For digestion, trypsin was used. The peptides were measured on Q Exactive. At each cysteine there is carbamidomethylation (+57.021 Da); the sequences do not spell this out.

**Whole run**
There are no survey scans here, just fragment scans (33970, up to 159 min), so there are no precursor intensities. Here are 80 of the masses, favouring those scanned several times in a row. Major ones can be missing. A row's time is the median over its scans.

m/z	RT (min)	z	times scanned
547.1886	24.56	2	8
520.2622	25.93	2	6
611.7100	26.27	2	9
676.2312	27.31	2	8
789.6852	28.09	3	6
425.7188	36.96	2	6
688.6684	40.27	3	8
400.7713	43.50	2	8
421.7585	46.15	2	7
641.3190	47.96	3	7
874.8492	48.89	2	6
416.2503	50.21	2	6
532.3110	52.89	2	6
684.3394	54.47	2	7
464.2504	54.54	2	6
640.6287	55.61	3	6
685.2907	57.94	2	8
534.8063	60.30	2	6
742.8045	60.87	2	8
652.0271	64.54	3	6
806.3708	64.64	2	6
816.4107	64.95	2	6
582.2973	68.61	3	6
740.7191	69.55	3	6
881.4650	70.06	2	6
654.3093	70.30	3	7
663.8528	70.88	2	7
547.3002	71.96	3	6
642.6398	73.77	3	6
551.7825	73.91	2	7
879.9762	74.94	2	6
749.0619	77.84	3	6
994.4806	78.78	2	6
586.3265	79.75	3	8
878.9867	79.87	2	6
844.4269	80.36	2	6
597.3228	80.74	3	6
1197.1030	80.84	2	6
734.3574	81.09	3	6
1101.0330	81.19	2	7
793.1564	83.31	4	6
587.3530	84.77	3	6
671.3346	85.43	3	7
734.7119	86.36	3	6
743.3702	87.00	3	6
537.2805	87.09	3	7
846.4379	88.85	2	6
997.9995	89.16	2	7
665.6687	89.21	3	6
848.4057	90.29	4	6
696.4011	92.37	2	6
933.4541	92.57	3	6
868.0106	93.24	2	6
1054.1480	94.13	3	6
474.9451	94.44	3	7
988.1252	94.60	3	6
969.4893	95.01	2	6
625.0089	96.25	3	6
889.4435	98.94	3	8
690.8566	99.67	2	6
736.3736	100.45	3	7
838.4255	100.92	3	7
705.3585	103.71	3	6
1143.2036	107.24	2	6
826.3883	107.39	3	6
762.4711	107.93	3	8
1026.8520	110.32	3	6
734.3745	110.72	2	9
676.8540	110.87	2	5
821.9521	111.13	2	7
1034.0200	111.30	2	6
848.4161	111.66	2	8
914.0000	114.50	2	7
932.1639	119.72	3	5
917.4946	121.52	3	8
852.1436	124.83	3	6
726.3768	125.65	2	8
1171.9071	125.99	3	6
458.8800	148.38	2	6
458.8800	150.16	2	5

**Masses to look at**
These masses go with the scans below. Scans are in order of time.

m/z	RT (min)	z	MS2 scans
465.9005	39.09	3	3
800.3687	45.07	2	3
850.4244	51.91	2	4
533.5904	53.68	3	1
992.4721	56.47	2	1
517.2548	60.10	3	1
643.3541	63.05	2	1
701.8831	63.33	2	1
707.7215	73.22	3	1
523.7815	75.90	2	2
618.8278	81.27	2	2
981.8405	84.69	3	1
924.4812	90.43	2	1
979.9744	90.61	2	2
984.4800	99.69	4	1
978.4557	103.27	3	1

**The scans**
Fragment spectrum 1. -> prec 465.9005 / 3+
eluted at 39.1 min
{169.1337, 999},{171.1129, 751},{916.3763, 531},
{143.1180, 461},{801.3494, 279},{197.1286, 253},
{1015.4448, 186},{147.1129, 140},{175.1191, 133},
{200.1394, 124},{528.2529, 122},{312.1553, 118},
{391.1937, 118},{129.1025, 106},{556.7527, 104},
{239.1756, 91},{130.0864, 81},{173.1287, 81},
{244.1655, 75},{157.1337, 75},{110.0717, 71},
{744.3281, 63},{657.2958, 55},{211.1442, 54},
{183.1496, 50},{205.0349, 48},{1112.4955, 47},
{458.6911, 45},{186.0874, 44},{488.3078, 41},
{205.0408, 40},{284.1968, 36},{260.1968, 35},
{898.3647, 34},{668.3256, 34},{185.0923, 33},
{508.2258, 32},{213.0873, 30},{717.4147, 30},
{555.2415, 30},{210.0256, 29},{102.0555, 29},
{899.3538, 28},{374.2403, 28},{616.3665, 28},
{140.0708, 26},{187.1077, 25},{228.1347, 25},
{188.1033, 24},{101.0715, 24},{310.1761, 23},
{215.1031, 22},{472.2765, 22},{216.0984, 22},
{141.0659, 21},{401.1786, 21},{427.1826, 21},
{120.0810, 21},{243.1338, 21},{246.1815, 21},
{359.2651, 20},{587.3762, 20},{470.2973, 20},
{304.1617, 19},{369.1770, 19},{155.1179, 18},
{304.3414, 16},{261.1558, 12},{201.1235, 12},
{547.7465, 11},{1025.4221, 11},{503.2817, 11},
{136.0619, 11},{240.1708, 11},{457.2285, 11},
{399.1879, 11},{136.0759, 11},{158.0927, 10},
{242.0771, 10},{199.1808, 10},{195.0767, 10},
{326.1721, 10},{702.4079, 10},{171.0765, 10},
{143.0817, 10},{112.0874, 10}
Best match: VALPVDGSEHSER
ID confidence: secure, 99%
Other candidates: none found
Peak annotations: 102.0555 (imm. E), 110.0717 (imm. H), 112.0874 (imm. R-NH3), 143.1180 (a2), 158.0927 (y1-NH3), 169.1337 (internal-PV-CO), 171.1129 (b2), 175.1191 (y1), 183.1496 (internal-LP-CO), 187.1077 (internal-VD-CO), 197.1286 (internal-PV), 211.1442 (internal-LP), 215.1031 (internal-VD), 284.1968 (b3), 304.1617 (y2), 312.1553 (internal-PVD), 369.1770 (internal-PVDG), 391.1937 (y3), 401.1786 (y7++), 458.6911 (y8++), 508.2258 (y9++), 528.2529 (y4), 547.7465 (y10-H2O++), 556.7527 (y10++), 657.2958 (y5), 744.3281 (y6), 801.3494 (y7), 898.3647 (y8-H2O), 899.3538 (y8-NH3), 916.3763 (y8), 1015.4448 (y9), 1112.4955 (y10)

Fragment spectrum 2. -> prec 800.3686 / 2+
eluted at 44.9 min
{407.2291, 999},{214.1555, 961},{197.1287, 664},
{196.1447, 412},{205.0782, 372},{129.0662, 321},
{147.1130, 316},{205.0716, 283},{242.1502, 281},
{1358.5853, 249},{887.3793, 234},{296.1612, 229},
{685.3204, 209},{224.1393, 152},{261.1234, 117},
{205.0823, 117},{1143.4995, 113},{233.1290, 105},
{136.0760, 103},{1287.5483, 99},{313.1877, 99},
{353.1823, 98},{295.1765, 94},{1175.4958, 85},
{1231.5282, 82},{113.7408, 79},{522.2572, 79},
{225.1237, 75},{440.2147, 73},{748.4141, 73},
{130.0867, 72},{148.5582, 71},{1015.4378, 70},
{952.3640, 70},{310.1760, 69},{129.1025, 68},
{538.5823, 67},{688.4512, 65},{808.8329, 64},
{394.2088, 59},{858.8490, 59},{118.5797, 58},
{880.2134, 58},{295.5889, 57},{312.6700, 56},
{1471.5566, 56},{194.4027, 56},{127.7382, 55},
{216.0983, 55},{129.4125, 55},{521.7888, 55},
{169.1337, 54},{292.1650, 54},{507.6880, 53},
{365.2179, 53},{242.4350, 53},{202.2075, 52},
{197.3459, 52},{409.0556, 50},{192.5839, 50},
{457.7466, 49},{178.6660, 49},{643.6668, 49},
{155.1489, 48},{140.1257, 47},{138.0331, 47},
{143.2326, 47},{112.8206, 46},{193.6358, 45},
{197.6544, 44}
Best match: unidentified

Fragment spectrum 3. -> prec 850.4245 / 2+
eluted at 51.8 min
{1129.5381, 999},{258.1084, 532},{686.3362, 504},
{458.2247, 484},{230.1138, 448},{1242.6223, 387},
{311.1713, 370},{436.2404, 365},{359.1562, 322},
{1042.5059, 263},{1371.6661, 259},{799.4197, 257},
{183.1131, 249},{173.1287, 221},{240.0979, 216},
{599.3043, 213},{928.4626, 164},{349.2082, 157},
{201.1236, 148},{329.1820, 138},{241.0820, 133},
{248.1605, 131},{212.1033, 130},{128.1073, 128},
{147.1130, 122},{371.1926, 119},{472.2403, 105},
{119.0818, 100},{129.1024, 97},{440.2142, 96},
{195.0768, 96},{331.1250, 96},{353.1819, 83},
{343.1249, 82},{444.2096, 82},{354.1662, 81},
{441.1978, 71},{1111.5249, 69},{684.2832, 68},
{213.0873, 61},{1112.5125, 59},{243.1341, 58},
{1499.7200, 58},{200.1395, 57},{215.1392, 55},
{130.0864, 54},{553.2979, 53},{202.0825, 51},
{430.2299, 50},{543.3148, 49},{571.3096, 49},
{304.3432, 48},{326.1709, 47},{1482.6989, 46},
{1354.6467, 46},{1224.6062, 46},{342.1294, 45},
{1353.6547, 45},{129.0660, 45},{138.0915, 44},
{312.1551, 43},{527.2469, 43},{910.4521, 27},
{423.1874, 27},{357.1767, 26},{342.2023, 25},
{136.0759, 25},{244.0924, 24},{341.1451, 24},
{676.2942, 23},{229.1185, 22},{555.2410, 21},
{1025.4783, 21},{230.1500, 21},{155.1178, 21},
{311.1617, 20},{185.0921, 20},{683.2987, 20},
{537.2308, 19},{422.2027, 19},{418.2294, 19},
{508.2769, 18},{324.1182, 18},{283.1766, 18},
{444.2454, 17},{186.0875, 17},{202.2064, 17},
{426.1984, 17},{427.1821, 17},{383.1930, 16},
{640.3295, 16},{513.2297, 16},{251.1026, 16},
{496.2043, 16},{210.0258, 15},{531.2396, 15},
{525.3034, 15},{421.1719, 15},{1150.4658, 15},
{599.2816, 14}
Best match: VTQEISNQ[+0.9840]ISYSTTK
ID confidence: secure, 98%
Other candidates: none found
Peak annotations: 129.1024 (y1-H2O), 130.0864 (y1-NH3), 136.0759 (imm. Y), 147.1130 (y1), 173.1287 (a2), 183.1131 (b2-H2O), 201.1236 (b2), 202.0825 (internal-SN), 212.1033 (internal-TQ-H2O), 215.1392 (internal-EI-CO), 230.1138 (internal-TQ), 230.1500 (y2-H2O), 240.0979 (internal-QE-H2O), 243.1341 (internal-EI), 244.0924 (internal-NQ[+0.9840]), 248.1605 (y2), 251.1026 (internal-SY), 258.1084 (internal-QE), 311.1713 (b3-H2O), 312.1551 (b3-NH3), 329.1820 (b3), 331.1250 (internal-SNQ[+0.9840]), 341.1451 (internal-TQE-H2O), 349.2082 (y3), 353.1819 (internal-QEI-H2O), 357.1767 (internal-NQ[+0.9840]I), 359.1562 (internal-TQE), 371.1926 (internal-QEI), 418.2294 (y4-H2O), 430.2299 (a4), 436.2404 (y4), 440.2142 (b4-H2O), 441.1978 (b4-NH3), 444.2096 (internal-EISN), 458.2247 (b4), 472.2403 (internal-TQEI), 543.3148 (a5), 553.2979 (b5-H2O), 571.3096 (b5), 599.3043 (y5), 640.3295 (b6-H2O), 686.3362 (y6), 799.4197 (y7), 910.4521 (y8-H2O), 928.4626 (y8), 1025.4783 (y9-NH3), 1042.5059 (y9), 1111.5249 (y10-H2O), 1112.5125 (y10-NH3), 1129.5381 (y10), 1224.6062 (y11-H2O), 1242.6223 (y11), 1353.6547 (y12-H2O), 1354.6467 (y12-NH3), 1371.6661 (y12), 1482.6989 (y13-NH3), 1499.7200 (y13)

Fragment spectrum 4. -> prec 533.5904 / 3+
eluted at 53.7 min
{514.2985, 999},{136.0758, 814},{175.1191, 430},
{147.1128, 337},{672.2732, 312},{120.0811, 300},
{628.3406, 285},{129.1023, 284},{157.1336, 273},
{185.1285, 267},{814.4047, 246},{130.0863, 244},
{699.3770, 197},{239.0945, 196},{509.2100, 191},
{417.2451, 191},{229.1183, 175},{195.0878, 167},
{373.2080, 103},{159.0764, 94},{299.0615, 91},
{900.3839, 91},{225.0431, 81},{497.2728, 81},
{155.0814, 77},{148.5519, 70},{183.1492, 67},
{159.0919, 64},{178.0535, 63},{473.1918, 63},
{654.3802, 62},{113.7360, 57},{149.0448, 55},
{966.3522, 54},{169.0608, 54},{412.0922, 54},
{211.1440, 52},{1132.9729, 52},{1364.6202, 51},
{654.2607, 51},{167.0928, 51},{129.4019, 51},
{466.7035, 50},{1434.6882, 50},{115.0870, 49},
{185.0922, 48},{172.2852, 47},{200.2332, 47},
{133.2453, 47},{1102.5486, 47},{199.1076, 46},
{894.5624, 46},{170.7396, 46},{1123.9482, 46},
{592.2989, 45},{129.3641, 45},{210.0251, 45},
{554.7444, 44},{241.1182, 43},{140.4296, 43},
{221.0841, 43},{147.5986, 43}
Best match: GHQGEYLDANPLER
ID confidence: secure, 99%
Other candidates: none found
Peak annotations: 136.0758 (imm. Y), 167.0928 (a2), 175.1191 (y1), 183.1492 (internal-PL-CO), 195.0878 (b2), 211.1440 (internal-PL), 229.1183 (internal-LD), 417.2451 (y3), 497.2728 (y4-NH3), 509.2100 (b5), 514.2985 (y4), 628.3406 (y5), 654.2607 (b6-H2O), 672.2732 (b6), 699.3770 (y6), 814.4047 (y7), 900.3839 (b8)

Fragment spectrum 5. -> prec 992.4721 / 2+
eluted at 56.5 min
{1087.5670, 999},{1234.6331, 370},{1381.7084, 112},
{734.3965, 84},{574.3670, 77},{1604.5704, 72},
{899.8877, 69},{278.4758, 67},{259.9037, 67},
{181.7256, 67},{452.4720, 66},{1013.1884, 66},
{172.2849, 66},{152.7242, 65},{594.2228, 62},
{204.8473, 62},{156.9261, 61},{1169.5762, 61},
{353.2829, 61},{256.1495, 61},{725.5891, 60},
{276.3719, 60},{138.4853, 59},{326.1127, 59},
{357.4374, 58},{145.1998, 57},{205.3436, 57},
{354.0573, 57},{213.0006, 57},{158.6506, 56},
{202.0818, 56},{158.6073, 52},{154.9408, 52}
Best match: ADSGASNFFPQQCSALRK
ID confidence: probable, 90%
Other candidates: none found
Peak annotations: 202.0818 (internal-SN), 574.3670 (y5), 734.3965 (y6), 1087.5670 (y9), 1234.6331 (y10), 1381.7084 (y11)

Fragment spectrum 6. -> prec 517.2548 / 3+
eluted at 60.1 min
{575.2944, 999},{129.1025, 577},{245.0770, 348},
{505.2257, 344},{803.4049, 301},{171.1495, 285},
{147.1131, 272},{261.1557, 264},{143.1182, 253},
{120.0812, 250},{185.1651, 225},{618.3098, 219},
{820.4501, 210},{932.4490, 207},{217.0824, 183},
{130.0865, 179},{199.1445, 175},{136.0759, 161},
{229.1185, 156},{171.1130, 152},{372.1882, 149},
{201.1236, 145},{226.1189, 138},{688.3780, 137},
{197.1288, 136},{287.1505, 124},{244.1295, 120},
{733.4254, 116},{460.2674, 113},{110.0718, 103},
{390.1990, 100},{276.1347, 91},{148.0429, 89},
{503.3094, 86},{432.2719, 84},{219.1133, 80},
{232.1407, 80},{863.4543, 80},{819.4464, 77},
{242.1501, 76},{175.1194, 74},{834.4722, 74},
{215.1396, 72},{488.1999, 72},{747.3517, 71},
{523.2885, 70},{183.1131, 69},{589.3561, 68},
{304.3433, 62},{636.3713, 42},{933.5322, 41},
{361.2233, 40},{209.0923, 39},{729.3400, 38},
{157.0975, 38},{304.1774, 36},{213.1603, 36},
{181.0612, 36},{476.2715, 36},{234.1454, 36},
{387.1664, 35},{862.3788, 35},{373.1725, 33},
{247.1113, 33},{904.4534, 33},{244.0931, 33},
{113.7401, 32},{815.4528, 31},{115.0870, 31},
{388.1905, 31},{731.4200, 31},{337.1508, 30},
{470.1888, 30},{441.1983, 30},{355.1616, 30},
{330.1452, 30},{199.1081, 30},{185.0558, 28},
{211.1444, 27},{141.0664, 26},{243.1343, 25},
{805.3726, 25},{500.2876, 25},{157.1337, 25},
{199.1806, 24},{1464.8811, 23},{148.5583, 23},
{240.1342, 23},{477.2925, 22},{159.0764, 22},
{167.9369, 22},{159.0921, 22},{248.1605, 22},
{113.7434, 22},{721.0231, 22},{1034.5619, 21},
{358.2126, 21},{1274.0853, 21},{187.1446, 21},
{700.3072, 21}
Best match: FRGVDIDELDENK
ID confidence: secure, 99%
Other candidates: none found
Peak annotations: 120.0812 (imm. F), 129.1025 (y1-H2O), 130.0865 (y1-NH3), 147.1131 (y1), 157.0975 (internal-GV), 201.1236 (internal-DI-CO), 215.1396 (internal-EL-CO), 217.0824 (internal-DE-CO), 229.1185 (internal-DI), 243.1343 (internal-EL), 244.0931 (internal-EN), 244.1295 (y2-NH3), 245.0770 (internal-DE), 261.1557 (y2), 287.1505 (b2-NH3), 304.1774 (b2), 372.1882 (y3-H2O), 373.1725 (y3-NH3), 390.1990 (y3), 432.2719 (a4), 460.2674 (b4), 488.1999 (y4-NH3), 505.2257 (y4), 575.2944 (b5), 618.3098 (y5), 688.3780 (b6), 729.3400 (y6-H2O), 747.3517 (y6), 803.4049 (b7), 862.3788 (y7), 904.4534 (a8), 932.4490 (b8)

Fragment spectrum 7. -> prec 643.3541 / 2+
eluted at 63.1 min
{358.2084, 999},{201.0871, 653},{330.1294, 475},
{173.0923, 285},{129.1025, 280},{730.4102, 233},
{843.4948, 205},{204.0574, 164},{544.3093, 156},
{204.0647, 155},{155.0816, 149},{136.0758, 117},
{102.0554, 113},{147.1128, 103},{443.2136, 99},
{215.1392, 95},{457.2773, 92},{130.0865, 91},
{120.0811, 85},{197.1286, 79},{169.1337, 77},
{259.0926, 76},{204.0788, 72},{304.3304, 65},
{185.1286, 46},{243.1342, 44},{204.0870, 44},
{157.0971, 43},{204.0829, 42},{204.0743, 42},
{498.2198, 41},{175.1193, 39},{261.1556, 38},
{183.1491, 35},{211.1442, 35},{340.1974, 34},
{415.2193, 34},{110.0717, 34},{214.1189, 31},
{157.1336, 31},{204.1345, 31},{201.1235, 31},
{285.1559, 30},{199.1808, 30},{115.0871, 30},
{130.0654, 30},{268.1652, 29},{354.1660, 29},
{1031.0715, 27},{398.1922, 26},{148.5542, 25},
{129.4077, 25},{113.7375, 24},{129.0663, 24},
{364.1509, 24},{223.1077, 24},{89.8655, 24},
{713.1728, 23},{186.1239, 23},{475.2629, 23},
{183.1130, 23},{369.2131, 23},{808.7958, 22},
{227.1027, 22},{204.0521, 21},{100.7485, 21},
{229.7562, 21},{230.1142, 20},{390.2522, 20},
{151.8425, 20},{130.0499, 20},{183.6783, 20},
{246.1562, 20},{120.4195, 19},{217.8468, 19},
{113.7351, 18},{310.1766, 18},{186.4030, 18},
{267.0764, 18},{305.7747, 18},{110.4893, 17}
Best match: AEEILSVSVPGGK
ID confidence: secure, 99%
Other candidates: none found
Peak annotations: 102.0554 (imm. E), 129.1025 (y1-H2O), 130.0865 (y1-NH3), 147.1128 (y1), 155.0816 (internal-PG), 169.1337 (internal-VP-CO), 173.0923 (a2), 183.1130 (internal-LS-H2O), 186.1239 (y2-H2O), 197.1286 (internal-VP), 201.0871 (b2), 201.1235 (internal-LS), 204.1345 (y2), 215.1392 (internal-EI-CO), 243.1342 (internal-EI), 259.0926 (internal-EE), 261.1556 (y3), 330.1294 (b3), 340.1974 (y4-H2O), 358.2084 (y4), 415.2193 (a4), 443.2136 (b4), 457.2773 (y5), 544.3093 (y6), 730.4102 (y8), 843.4948 (y9)

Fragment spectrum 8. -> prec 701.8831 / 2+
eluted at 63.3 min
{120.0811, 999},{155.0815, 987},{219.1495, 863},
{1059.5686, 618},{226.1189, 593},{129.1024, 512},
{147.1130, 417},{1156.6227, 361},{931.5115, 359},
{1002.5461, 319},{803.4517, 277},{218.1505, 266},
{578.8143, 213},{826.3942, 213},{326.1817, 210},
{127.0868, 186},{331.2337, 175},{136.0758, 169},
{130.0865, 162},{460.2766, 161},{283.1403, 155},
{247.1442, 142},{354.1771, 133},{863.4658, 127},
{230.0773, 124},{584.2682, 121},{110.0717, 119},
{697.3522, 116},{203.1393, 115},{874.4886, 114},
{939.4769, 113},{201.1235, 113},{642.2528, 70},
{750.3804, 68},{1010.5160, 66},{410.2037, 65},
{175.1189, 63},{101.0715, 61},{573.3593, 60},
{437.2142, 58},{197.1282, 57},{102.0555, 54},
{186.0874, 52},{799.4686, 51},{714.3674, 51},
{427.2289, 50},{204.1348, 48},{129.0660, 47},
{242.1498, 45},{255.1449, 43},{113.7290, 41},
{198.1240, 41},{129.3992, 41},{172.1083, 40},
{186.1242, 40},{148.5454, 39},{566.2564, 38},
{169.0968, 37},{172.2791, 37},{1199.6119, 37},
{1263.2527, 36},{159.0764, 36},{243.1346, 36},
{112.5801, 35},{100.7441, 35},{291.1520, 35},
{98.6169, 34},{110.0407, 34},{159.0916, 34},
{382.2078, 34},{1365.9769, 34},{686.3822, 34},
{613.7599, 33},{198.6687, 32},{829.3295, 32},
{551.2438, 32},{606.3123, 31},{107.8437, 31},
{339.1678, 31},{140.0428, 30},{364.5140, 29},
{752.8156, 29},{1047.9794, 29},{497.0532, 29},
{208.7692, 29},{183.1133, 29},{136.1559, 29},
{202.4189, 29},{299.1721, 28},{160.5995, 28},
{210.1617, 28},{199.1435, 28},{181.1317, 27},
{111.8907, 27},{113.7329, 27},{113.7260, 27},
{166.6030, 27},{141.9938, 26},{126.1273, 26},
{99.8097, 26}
Best match: FVPGAGATEIELAK
ID confidence: secure, 99%
Other candidates: none found
Peak annotations: 101.0715 (internal-GA-CO), 102.0555 (imm. E), 120.0811 (imm. F), 127.0868 (internal-PG-CO), 129.0660 (internal-GA), 129.1024 (y1-H2O), 130.0865 (y1-NH3), 147.1130 (y1), 155.0815 (internal-PG), 186.0874 (internal-GAG), 197.1282 (internal-VP), 201.1235 (y2-NH3), 218.1505 (y2), 219.1495 (a2), 226.1189 (internal-PGA), 243.1346 (internal-EI), 247.1442 (b2), 283.1403 (internal-PGAG), 331.2337 (y3), 354.1771 (internal-PGAGA), 460.2766 (y4), 573.3593 (y5), 578.8143 (y12++), 803.4517 (y7), 874.4886 (y8), 931.5115 (y9), 1002.5461 (y10), 1059.5686 (y11), 1156.6227 (y12)

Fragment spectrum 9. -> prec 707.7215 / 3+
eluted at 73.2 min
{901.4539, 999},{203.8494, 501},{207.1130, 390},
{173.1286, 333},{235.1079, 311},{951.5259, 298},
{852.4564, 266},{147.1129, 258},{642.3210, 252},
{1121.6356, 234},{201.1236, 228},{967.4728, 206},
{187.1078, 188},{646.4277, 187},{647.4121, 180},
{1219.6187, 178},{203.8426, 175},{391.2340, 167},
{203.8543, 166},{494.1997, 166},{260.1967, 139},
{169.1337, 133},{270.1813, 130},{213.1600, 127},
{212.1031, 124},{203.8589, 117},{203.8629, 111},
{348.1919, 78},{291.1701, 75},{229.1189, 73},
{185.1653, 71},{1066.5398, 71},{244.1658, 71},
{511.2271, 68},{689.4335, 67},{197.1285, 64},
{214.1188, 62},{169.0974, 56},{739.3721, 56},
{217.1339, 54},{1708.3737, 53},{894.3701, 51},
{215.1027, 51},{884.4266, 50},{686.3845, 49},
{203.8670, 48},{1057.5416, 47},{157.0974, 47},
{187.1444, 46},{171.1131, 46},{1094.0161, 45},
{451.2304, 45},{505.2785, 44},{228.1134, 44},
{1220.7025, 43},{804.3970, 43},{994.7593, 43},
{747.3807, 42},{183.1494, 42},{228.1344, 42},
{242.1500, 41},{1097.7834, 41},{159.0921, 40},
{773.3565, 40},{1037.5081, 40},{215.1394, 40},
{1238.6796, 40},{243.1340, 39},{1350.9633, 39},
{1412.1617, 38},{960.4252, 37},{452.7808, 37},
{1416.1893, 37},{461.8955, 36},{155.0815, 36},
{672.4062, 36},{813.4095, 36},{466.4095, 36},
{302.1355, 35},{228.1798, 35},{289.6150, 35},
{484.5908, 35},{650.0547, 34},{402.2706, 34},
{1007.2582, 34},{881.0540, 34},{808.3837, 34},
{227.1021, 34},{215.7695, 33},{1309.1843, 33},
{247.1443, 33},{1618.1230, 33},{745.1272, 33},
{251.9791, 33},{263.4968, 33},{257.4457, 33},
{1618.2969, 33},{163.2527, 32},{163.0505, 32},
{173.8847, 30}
Best match: IQREDPLVIGVPGNQNPFK
ID confidence: secure, 99%
Other candidates: none found
Peak annotations: 147.1129 (y1), 242.1500 (b2), 270.1813 (internal-VIG), 391.2340 (y3), 451.2304 (y8++), 505.2785 (y4), 511.2271 (internal-PGNQN), 642.3210 (b5), 739.3721 (b6), 747.3807 (y6), 804.3970 (y7), 852.4564 (b7), 884.4266 (y8-NH3), 901.4539 (y8), 951.5259 (b8), 1057.5416 (y10), 1121.6356 (b10), 1220.7025 (b11)

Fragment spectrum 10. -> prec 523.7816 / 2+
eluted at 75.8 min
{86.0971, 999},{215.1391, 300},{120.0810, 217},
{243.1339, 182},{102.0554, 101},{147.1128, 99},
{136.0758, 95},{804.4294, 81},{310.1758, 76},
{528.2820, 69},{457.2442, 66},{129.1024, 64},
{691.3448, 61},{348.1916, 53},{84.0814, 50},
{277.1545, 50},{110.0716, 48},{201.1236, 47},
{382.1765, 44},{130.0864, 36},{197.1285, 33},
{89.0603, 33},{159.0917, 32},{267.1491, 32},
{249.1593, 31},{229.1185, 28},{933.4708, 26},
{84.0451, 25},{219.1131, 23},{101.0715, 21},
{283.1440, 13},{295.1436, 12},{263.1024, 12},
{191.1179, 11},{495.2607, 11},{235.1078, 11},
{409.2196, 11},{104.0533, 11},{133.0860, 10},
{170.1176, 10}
Best match: LELYAFYK
ID confidence: secure, 99%
Other candidates: none found
Peak annotations: 84.0451 (imm. E-H2O), 84.0814 (imm. K-NH3), 86.0971 (imm. L/I), 102.0554 (imm. E), 120.0810 (imm. F), 129.1024 (y1-H2O), 130.0864 (y1-NH3), 136.0758 (imm. Y), 147.1128 (y1), 191.1179 (internal-AF-CO), 215.1391 (a2), 219.1131 (internal-AF), 235.1078 (internal-YA), 243.1339 (b2), 249.1593 (internal-LY-CO), 277.1545 (internal-LY), 310.1758 (y2), 348.1916 (internal-LYA), 382.1765 (internal-YAF), 457.2442 (y3), 495.2607 (internal-LYAF), 528.2820 (y4), 691.3448 (y5), 804.4294 (y6), 933.4708 (y7)

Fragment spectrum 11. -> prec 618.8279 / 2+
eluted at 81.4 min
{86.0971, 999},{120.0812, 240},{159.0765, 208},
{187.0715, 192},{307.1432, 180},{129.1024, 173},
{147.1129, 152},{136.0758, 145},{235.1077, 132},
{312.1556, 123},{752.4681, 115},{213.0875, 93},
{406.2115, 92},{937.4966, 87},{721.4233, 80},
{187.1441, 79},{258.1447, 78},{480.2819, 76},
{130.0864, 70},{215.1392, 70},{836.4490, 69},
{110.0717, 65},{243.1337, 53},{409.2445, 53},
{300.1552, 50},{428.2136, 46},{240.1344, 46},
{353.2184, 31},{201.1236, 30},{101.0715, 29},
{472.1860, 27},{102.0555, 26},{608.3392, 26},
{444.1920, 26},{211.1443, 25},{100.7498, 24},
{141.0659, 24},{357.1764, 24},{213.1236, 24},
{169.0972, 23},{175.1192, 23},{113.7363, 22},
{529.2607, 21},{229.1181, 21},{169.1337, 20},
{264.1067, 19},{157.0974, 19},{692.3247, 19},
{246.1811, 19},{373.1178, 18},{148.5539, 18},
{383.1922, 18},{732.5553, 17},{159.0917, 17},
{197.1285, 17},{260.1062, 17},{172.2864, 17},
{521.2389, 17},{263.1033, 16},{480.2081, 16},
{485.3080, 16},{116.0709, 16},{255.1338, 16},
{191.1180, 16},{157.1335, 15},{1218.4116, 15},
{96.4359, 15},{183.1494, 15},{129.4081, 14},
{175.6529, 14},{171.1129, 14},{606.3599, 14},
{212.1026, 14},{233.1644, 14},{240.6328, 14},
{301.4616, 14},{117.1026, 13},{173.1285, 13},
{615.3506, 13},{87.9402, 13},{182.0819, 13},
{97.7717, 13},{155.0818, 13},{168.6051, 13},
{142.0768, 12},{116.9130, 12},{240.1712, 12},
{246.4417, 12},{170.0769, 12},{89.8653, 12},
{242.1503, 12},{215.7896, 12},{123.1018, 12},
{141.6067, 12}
Best match: DALTDLQAYVK
ID confidence: secure, 99%
Other candidates: none found
Peak annotations: 86.0971 (imm. L/I), 101.0715 (imm. Q), 129.1024 (y1-H2O), 130.0864 (y1-NH3), 136.0758 (imm. Y), 147.1129 (y1), 159.0765 (a2), 187.0715 (b2), 187.1441 (internal-LT-CO), 197.1285 (internal-LT-H2O), 201.1236 (internal-DL-CO), 215.1392 (internal-LT), 229.1181 (internal-DL), 235.1077 (internal-AY), 242.1503 (internal-LQ), 246.1811 (y2), 300.1552 (b3), 357.1764 (internal-DLQ), 383.1922 (b4-H2O), 409.2445 (y3), 428.2136 (internal-DLQA), 480.2819 (y4), 608.3392 (y5), 721.4233 (y6), 836.4490 (y7), 937.4966 (y8)

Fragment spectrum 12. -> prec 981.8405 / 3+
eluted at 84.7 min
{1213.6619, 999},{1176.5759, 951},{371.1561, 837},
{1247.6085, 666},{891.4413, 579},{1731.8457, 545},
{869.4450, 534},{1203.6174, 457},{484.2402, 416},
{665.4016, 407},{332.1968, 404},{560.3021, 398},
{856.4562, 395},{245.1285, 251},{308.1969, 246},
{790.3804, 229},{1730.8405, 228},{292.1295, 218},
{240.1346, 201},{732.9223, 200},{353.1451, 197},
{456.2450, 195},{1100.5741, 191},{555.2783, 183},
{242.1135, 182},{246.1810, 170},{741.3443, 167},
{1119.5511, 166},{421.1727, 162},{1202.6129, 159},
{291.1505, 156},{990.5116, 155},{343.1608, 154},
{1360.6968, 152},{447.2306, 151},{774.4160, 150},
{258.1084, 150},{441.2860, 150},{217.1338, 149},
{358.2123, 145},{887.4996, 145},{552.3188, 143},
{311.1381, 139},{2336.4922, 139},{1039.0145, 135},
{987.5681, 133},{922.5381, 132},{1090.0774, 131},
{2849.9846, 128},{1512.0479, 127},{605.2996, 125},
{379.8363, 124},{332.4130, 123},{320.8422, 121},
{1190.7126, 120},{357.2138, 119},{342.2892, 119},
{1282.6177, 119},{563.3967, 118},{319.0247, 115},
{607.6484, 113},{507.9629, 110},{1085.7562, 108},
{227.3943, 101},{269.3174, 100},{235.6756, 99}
Best match: YQEKPPLPFIPGSEIAGEVTETGQEVK
ID confidence: secure, 99%
Other candidates: none found
Peak annotations: 242.1135 (internal-PGS), 246.1810 (y2), 258.1084 (internal-AGE), 292.1295 (b2), 308.1969 (internal-PPL), 357.2138 (y3-H2O), 358.2123 (internal-LPF), 371.1561 (internal-PGSE), 421.1727 (b3), 484.2402 (internal-PGSEI), 552.3188 (internal-PPLPF), 555.2783 (internal-PGSEIA), 560.3021 (y5), 665.4016 (internal-PPLPFI), 856.4562 (b7), 891.4413 (y8), 990.5116 (y9), 1100.5741 (b9), 1119.5511 (y10), 1176.5759 (y11), 1213.6619 (b10), 1247.6085 (y12), 1360.6968 (y13), 1730.8405 (y17)

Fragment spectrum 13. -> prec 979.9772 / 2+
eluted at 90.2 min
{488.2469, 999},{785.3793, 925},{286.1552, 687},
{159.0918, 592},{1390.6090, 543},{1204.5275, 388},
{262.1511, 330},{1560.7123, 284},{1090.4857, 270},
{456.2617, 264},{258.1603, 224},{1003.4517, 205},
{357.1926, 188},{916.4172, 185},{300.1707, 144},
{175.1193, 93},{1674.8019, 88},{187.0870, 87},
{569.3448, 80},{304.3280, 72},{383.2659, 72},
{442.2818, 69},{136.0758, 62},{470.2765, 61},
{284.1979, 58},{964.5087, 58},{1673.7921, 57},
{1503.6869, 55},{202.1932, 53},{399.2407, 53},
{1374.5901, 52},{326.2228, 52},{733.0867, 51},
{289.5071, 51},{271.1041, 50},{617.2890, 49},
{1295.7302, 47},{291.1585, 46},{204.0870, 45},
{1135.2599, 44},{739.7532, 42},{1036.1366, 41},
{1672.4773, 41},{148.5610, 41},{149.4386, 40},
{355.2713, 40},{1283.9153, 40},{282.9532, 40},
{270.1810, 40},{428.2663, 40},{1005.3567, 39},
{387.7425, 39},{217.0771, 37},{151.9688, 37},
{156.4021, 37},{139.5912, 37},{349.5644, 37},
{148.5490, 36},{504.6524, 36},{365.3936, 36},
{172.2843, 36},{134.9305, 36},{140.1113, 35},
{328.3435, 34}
Best match: VWLGLWNSSMPAEPESR
ID confidence: secure, 99%
Other candidates: none found
Peak annotations: 159.0918 (imm. W), 175.1193 (y1), 258.1603 (a2), 262.1511 (y2), 284.1979 (internal-LGL), 286.1552 (b2), 300.1707 (internal-WL), 357.1926 (internal-WLG), 399.2407 (b3), 428.2663 (a4), 456.2617 (b4), 470.2765 (internal-WLGL), 488.2469 (y4), 569.3448 (b5), 617.2890 (y5), 785.3793 (y7), 916.4172 (y8), 1003.4517 (y9), 1090.4857 (y10), 1204.5275 (y11), 1390.6090 (y12), 1503.6869 (y13), 1560.7123 (y14), 1673.7921 (y15), 1674.8019 (y15 13C)

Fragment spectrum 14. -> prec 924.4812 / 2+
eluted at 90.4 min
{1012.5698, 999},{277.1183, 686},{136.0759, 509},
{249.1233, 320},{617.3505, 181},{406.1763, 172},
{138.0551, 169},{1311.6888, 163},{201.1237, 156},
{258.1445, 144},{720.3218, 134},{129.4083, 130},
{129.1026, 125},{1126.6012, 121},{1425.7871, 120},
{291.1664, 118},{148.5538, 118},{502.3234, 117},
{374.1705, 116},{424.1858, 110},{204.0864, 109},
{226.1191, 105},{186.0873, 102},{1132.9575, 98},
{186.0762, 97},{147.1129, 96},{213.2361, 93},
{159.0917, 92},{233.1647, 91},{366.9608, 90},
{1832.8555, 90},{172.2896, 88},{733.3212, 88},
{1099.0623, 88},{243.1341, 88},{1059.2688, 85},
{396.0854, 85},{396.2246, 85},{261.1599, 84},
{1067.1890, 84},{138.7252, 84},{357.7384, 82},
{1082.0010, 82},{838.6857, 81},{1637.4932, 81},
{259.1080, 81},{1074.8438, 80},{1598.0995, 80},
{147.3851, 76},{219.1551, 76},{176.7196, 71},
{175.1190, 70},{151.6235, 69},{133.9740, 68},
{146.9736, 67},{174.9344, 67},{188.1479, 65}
Best match: EFFLNANPQAVDLLEK
ID confidence: secure, 99%
Other candidates: none found
Peak annotations: 129.1026 (y1-H2O), 147.1129 (y1), 186.0873 (internal-NA), 226.1191 (internal-PQ), 233.1647 (internal-FL-CO), 243.1341 (internal-LE), 249.1233 (a2), 258.1445 (y2-H2O), 259.1080 (b2-H2O), 261.1599 (internal-FL), 277.1183 (b2), 396.2246 (internal-PQAV), 406.1763 (b3-H2O), 424.1858 (b3), 502.3234 (y4), 617.3505 (y5), 1012.5698 (y9), 1126.6012 (y10), 1311.6888 (y12)

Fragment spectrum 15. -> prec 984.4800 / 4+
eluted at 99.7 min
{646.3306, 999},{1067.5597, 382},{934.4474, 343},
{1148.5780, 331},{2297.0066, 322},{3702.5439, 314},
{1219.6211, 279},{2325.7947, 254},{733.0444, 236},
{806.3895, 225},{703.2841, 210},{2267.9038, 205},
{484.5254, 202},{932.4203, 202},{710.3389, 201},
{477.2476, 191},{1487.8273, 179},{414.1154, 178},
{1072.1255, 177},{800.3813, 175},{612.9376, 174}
Best match: NFLRDPPAGVPFHYEN[+0.9840]DSMFPVALATLQEDTNLSK
ID confidence: uncertain, 55%
Other candidates: none found
Peak annotations: 646.3306 (b5), 806.3895 (y7), 934.4474 (y8), 1067.5597 (b10), 1148.5780 (y10), 1219.6211 (y11)

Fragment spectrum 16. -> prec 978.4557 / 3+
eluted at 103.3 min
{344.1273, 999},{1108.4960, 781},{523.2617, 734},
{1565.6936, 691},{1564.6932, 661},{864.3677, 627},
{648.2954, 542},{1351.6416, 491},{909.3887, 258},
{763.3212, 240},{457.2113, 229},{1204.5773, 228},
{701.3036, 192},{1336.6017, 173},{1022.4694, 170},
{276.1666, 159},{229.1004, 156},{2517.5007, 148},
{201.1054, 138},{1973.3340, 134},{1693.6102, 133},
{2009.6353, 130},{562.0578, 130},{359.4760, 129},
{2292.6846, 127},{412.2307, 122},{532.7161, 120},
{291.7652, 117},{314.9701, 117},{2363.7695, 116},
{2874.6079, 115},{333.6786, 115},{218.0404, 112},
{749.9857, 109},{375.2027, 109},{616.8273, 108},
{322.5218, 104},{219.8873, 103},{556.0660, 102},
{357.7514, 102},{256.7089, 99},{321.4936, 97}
Best match: no reliable match

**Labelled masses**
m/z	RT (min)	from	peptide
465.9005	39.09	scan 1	VALPVDGSEHSER
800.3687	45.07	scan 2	unknown
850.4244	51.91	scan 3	VTQEISNQ[+0.9840]ISYSTTK
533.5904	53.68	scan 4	GHQGEYLDANPLER
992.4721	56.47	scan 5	ADSGASNFFPQQCSALRK
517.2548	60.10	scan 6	FRGVDIDELDENK
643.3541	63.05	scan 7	AEEILSVSVPGGK
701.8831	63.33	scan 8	FVPGAGATEIELAK
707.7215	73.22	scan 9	IQREDPLVIGVPGNQNPFK
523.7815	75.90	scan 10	LELYAFYK
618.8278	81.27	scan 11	DALTDLQAYVK
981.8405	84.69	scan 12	YQEKPPLPFIPGSEIAGEVTETGQEVK
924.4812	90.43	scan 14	EFFLNANPQAVDLLEK
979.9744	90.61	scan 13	VWLGLWNSSMPAEPESR
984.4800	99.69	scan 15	NFLRDPPAGVPFHYEN[+0.9840]DSMFPVALATLQEDTNLSK (uncertain)
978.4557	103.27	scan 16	unknown